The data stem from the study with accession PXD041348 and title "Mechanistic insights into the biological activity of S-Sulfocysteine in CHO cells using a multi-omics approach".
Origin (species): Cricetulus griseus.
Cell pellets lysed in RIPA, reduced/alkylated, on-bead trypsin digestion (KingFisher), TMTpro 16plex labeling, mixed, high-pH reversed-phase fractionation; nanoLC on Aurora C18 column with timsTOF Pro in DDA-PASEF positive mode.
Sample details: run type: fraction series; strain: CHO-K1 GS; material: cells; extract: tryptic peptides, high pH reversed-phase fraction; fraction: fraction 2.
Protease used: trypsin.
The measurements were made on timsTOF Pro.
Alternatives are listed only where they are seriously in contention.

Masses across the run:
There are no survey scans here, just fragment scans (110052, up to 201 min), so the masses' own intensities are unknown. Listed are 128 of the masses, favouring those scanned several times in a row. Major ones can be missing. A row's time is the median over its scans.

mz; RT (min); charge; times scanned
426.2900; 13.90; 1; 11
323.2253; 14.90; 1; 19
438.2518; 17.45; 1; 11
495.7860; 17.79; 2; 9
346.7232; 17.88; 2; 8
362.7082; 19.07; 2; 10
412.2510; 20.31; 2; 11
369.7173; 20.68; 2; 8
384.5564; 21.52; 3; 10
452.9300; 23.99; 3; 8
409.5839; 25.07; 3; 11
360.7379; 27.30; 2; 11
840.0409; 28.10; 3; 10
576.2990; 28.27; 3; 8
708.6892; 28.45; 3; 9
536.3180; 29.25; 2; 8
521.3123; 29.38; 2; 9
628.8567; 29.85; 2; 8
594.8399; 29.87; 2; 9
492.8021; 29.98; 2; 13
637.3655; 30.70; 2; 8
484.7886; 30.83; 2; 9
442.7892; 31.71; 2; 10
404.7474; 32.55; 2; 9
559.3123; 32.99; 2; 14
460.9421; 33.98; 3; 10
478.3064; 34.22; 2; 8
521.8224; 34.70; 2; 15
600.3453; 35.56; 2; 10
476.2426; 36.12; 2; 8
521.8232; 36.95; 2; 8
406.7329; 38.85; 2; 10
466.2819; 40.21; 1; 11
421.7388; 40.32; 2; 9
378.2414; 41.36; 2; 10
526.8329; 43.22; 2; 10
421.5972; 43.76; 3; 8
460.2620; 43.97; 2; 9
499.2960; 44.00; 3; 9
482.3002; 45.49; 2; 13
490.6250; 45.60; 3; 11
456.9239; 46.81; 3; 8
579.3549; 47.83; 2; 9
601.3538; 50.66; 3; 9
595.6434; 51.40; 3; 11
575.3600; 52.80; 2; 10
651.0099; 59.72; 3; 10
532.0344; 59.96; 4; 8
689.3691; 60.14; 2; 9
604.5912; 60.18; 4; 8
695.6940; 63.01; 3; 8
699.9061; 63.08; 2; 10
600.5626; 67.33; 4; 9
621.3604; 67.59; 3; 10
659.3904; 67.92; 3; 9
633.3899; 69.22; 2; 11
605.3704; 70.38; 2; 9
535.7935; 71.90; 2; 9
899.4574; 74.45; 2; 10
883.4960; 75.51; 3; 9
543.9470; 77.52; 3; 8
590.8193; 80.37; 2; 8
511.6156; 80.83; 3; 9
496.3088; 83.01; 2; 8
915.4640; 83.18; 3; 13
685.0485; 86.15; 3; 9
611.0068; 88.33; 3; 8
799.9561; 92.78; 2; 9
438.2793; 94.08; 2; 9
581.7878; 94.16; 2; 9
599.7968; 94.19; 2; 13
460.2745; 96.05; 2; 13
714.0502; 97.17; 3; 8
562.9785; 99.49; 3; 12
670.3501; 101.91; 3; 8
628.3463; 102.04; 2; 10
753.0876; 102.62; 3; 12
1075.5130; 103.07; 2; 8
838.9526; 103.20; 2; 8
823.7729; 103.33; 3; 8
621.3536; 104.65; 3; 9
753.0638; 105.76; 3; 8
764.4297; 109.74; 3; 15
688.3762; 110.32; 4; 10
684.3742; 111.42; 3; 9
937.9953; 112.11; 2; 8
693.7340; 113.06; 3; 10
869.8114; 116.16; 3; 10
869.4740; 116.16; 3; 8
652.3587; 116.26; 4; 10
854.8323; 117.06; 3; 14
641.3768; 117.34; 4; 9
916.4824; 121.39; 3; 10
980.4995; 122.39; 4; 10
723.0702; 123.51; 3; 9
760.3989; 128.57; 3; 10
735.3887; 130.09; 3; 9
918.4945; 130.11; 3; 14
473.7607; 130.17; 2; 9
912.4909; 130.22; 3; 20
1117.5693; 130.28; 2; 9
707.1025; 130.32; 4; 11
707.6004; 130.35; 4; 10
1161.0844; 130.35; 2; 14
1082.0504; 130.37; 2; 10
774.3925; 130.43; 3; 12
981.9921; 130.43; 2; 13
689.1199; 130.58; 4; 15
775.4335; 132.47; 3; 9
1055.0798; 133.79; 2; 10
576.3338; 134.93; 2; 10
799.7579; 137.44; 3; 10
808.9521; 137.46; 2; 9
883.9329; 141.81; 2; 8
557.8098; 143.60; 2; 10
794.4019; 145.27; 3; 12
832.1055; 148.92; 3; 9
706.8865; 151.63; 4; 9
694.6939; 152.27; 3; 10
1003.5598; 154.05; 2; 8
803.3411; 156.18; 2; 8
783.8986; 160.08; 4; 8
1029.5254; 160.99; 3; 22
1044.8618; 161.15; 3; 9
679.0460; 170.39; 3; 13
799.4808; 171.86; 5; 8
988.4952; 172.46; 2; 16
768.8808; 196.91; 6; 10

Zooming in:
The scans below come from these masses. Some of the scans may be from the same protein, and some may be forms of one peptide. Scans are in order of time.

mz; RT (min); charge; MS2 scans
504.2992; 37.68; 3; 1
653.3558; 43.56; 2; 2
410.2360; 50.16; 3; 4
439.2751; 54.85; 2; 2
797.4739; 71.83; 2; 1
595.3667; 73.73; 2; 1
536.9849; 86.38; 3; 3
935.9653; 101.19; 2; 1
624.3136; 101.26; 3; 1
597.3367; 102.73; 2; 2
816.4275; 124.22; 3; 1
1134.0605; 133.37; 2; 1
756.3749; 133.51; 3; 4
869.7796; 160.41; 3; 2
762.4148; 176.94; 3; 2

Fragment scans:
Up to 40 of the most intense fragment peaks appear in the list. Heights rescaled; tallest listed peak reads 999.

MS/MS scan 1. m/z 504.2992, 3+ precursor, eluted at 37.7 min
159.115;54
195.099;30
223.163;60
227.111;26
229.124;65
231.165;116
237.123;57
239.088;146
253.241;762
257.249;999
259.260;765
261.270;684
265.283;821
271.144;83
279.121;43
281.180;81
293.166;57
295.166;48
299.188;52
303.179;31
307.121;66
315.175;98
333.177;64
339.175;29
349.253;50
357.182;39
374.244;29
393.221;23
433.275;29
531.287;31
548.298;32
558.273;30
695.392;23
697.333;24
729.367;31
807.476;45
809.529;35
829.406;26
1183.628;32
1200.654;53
Candidates, best first:
1. [+304.2071]-QDK[+304.2071]VEQR (confidence 90%)
Peak annotations: 303.18 (y2), 531.29 (y4), 433.28 (b1), 548.30 (b2)

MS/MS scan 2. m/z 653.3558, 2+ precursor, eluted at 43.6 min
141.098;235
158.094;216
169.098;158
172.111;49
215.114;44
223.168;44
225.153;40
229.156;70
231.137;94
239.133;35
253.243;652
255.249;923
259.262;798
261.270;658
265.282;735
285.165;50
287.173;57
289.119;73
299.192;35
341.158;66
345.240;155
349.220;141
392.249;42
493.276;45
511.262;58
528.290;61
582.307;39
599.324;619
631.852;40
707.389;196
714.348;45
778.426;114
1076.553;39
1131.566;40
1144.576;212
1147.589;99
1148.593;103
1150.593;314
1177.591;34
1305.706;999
Candidates, best first:
1. [+304.2071]-STVDAPAGAGR (confidence 90%)
Peak annotations: 528.29 (y6), 599.32 (y7), 714.35 (y8), 392.25 (b1), 707.39 (b4), 778.43 (b5), 158.09 (y1-NH3), 215.11 (y2-NH3), 285.17 (y3-H2O), 511.26 (y6-NH3), 582.31 (y7-NH3), 1305.71 (parent)

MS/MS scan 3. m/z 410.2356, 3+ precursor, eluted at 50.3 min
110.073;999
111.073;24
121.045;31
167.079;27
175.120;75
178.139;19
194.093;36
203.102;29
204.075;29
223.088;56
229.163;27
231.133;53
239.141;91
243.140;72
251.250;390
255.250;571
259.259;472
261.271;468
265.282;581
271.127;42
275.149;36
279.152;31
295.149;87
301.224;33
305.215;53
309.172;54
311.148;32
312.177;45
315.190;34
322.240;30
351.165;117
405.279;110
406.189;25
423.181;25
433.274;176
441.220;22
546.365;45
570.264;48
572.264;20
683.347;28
Candidates, best first:
1. [+304.2071]-QLLEEHR (confidence 99%)
Peak annotations: 175.12 (y1), 312.18 (y2), 441.22 (y3), 570.26 (y4), 683.35 (y5), 433.27 (b1), 546.37 (b2), 295.15 (y2-NH3), 405.28 (a1), 110.07 (immonium H), 305.22 (intact tag)

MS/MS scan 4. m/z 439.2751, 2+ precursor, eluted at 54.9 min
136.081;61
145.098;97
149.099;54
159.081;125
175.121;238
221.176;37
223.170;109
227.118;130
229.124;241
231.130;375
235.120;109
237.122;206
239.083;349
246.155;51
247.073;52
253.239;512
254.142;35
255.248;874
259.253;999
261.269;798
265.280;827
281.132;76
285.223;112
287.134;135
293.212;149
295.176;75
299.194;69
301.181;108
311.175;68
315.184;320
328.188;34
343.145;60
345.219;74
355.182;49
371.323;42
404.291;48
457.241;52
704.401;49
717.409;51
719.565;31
Candidates, best first: no confident match

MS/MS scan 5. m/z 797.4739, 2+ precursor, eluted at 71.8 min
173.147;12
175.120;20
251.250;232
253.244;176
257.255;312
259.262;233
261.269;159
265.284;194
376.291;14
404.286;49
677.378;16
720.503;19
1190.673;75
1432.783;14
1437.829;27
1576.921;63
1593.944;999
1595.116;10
Candidates, best first:
1. [+304.2071]-VPEEDLK[+304.2071]R (confidence 90%)
Peak annotations: 175.12 (y1), 720.50 (y3), 1190.67 (y7), 404.29 (b1), 376.29 (a1), 1593.94 (parent)

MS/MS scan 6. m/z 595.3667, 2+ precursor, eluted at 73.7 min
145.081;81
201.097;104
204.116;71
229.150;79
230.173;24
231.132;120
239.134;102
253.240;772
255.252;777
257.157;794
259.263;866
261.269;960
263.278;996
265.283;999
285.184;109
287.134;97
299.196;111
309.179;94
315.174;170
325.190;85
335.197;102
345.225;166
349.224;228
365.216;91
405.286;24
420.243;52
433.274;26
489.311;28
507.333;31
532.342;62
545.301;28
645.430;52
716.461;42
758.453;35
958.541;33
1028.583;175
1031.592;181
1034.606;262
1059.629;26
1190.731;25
Candidates, best first:
1. [+304.2071]-QVIAEAVR (confidence 65%)
Peak annotations: 345.23 (y3), 545.30 (y5), 433.27 (b1), 532.34 (b2), 645.43 (b3), 716.46 (b4), 257.16 (y2-NH3)

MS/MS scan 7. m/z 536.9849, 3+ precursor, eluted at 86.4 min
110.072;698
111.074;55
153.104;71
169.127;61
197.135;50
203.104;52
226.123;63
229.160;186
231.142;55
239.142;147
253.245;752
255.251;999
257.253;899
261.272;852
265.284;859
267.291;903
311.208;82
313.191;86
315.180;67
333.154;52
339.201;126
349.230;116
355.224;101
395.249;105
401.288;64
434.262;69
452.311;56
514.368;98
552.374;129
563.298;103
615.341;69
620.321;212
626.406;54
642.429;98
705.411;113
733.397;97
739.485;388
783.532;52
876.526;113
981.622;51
Candidates, best first:
1. [+304.2071]-EEGLHPQIIIR (confidence 99%)
Peak annotations: 401.29 (y3), 514.37 (y4), 642.43 (y5), 739.49 (y6), 876.53 (y7), 434.26 (b1), 563.30 (b2), 620.32 (b3), 733.40 (b4), 705.41 (a4), 339.20 (internal PQI), 110.07 (immonium H), 111.07 (immonium H 13C)

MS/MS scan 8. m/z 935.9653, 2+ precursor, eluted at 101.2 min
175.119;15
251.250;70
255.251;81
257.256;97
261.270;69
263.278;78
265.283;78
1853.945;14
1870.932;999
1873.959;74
Candidates, best first:
1. [+304.2071]-C[+57.0215]QLFEETQIGGER (confidence 60%)
Peak annotations: 175.12 (y1), 1870.93 (parent)

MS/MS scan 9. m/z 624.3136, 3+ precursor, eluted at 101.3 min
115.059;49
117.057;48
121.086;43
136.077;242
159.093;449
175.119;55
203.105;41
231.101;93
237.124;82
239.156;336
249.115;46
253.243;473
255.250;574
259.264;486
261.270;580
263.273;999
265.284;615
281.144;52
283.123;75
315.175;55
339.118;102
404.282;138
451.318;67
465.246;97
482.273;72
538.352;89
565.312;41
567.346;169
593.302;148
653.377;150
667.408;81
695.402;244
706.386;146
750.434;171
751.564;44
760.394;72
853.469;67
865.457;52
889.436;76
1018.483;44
Candidates, best first:
1. [+304.2071]-C[+57.0215]QLFEETQIGGER (confidence 90%)
Peak annotations: 175.12 (y1), 760.39 (y7), 889.44 (y8), 1018.48 (y9), 465.25 (b1), 593.30 (b2), 706.39 (b3), 565.31 (a2)

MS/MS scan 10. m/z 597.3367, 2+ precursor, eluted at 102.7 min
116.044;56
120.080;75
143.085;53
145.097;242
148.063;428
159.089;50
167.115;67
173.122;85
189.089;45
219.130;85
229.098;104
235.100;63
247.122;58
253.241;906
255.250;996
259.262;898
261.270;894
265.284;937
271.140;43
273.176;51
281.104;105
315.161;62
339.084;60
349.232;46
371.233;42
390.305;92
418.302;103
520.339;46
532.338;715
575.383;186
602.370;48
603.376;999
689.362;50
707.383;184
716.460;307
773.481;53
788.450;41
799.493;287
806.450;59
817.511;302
Candidates, best first:
1. [+304.2071]-INALTAASE (confidence 99%)
Peak annotations: 148.06 (y1), 418.30 (b1), 532.34 (b2), 603.38 (b3), 716.46 (b4), 817.51 (b5), 799.49 (b5-H2O), 390.31 (a1), 575.38 (a3)

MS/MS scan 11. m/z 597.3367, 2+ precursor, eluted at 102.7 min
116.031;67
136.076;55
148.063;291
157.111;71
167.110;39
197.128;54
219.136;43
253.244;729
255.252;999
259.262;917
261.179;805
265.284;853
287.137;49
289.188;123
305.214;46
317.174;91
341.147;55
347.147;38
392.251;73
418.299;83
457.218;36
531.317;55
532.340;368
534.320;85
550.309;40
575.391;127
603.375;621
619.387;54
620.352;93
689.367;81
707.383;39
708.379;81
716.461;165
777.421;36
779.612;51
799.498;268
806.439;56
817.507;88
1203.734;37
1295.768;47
Same precursor as scan 10 and at about the same time. Shared peaks include that scan's b1, b2, b3, b4, b5 and y1.
Candidates, best first:
1. [+304.2071]-INALTAASE (confidence 99%)
Peak annotations: 148.06 (y1), 418.30 (b1), 532.34 (b2), 603.38 (b3), 716.46 (b4), 817.51 (b5), 799.50 (b5-H2O), 575.39 (a3), 305.21 (intact tag)

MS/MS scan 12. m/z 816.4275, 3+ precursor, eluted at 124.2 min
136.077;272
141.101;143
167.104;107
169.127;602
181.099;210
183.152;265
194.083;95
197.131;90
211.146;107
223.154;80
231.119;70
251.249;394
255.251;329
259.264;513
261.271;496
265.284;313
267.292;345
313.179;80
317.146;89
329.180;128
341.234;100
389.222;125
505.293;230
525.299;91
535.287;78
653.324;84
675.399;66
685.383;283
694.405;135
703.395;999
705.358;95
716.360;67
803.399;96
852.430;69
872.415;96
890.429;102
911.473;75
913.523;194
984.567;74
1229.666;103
Candidates, best first:
1. [+304.2071]-AEPTPLASSAPPASSLYSSPVN (confidence 90%)
Peak annotations: 329.18 (y3), 505.29 (b2), 703.40 (b4), 913.52 (b6), 984.57 (b7), 1229.67 (b10), 685.38 (b4-H2O), 675.40 (a4), 317.15 (internal ASSA), 136.08 (immonium Y)

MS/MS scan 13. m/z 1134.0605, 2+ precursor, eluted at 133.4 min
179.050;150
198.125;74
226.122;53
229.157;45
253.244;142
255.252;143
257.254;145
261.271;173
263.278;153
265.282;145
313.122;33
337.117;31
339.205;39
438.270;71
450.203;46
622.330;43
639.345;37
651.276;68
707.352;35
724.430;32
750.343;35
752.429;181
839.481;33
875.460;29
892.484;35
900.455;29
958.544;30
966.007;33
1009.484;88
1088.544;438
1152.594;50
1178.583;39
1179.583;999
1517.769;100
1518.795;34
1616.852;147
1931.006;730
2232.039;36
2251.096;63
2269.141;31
Candidates, best first:
1. [+304.2071]-EGTDSSQGIPQLVSNISAC[+57.0215] (confidence 90%)
Peak annotations: 179.05 (y1), 337.12 (y3), 450.20 (y4), 651.28 (y6), 750.34 (y7), 1088.54 (y10), 707.35 (b4), 1009.48 (b7), 1179.58 (b9), 1517.77 (b12), 1616.85 (b13), 1931.01 (b16), 339.21 (internal IPQ), 438.27 (internal PQLV), 639.35 (internal PQLVSN)

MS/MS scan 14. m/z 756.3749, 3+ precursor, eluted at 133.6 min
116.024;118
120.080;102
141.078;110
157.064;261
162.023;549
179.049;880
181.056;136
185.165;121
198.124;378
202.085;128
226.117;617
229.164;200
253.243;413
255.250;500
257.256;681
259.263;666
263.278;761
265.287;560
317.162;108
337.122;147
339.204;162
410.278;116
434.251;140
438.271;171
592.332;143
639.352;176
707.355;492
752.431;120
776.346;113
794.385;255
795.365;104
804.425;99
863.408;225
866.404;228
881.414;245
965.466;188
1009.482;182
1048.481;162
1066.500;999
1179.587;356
Same neutral mass as scan 13, in a different charge state and at about the same time. Recurring here: scan 13's b4, b7, b9, y1 and y3.
Candidates, best first:
1. [+304.2071]-EGTDSSQGIPQLVSNISAC[+57.0215] (confidence 99%)
Peak annotations: 179.05 (y1), 337.12 (y3), 434.25 (b1), 592.33 (b3), 707.36 (b4), 794.39 (b5), 881.41 (b6), 1009.48 (b7), 1066.50 (b8), 1179.59 (b9), 863.41 (b6-H2O), 1048.48 (b8-H2O), 339.20 (internal IPQ), 438.27 (internal PQLV), 639.35 (internal PQLVSN)

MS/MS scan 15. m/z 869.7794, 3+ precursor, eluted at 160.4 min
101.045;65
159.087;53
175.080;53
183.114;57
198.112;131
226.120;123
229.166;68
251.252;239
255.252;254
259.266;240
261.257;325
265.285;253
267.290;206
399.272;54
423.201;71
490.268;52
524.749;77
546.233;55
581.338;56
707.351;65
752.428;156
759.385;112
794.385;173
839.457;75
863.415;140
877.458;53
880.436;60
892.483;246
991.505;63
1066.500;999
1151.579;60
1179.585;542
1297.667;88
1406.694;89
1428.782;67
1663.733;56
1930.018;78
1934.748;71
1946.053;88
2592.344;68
Compared with scan 13, the neutral mass is about 340.21 Da heavier. Recurring here: that scan's b4 and b9. Moved by the same mass: that scan's y6 to 991.51 (y9 here).
Candidates, best first:
1. [+304.2071]-EGTDSSQGIPQLVSNISAC[+57.0215]QVI (confidence 60%)
Peak annotations: 991.51 (y9), 707.35 (b4), 794.39 (b5), 1066.50 (b8), 1179.59 (b9), 863.42 (b6-H2O)

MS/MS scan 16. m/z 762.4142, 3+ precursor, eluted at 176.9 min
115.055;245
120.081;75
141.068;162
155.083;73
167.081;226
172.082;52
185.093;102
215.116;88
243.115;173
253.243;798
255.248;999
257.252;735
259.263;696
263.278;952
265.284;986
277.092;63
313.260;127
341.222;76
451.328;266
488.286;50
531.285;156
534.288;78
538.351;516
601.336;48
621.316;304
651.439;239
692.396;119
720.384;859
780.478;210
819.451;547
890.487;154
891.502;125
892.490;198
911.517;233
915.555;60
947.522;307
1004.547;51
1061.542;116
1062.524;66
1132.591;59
Candidates, best first:
1. [+304.2071]-NDSVVAGGGAIEMELSK[+304.2071] (confidence 99%)
Peak annotations: 538.35 (y2), 651.44 (y3), 780.48 (y4), 911.52 (y5), 534.29 (b2), 621.32 (b3), 720.38 (b4), 819.45 (b5), 890.49 (b6), 947.52 (b7), 1004.55 (b8), 1061.54 (b9), 1132.59 (b10)

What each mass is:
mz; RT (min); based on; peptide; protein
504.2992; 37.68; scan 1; [+304.2071]-QDK[+304.2071]VEQR; Cct7
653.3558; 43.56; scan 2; [+304.2071]-STVDAPAGAGR; Cct7
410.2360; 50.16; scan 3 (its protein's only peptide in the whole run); [+304.2071]-QLLEEHR; Mipep (rests on one peptide)
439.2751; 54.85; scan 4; unassigned; -
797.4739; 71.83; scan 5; [+304.2071]-VPEEDLK[+304.2071]R; Cct7
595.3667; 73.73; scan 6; [+304.2071]-QVIAEAVR (uncertain); Cct7, if the peptide is right
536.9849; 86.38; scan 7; [+304.2071]-EEGLHPQIIIR; Cct7
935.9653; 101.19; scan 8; [+304.2071]-C[+57.0215]QLFEETQIGGER (uncertain); Cct7, if the peptide is right
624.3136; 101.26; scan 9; [+304.2071]-C[+57.0215]QLFEETQIGGER; Cct7
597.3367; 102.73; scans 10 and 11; [+304.2071]-INALTAASE; Cct7
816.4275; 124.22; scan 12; [+304.2071]-AEPTPLASSAPPASSLYSSPVN; Hgs
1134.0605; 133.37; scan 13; [+304.2071]-EGTDSSQGIPQLVSNISAC[+57.0215]; Cct7
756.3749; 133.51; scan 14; [+304.2071]-EGTDSSQGIPQLVSNISAC[+57.0215]; Cct7
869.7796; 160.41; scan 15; [+304.2071]-EGTDSSQGIPQLVSNISAC[+57.0215]QVI (uncertain); Cct7, if the peptide is right
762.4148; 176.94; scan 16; [+304.2071]-NDSVVAGGGAIEMELSK[+304.2071]; Cct7

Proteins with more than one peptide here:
- Scans 1, 2, 5, 7, 9, 10, 11, 13, 14 and 16: 8 peptides of T-complex protein 1 subunit eta (Cct7, A0A8C2LPX1). These scans cover residues 11-29, 113-123, 146-152, 314-321, 345-357, 402-418, 500-508 and 525-535 of its 543 residues. Scans 6, 8 and 15 may belong here too.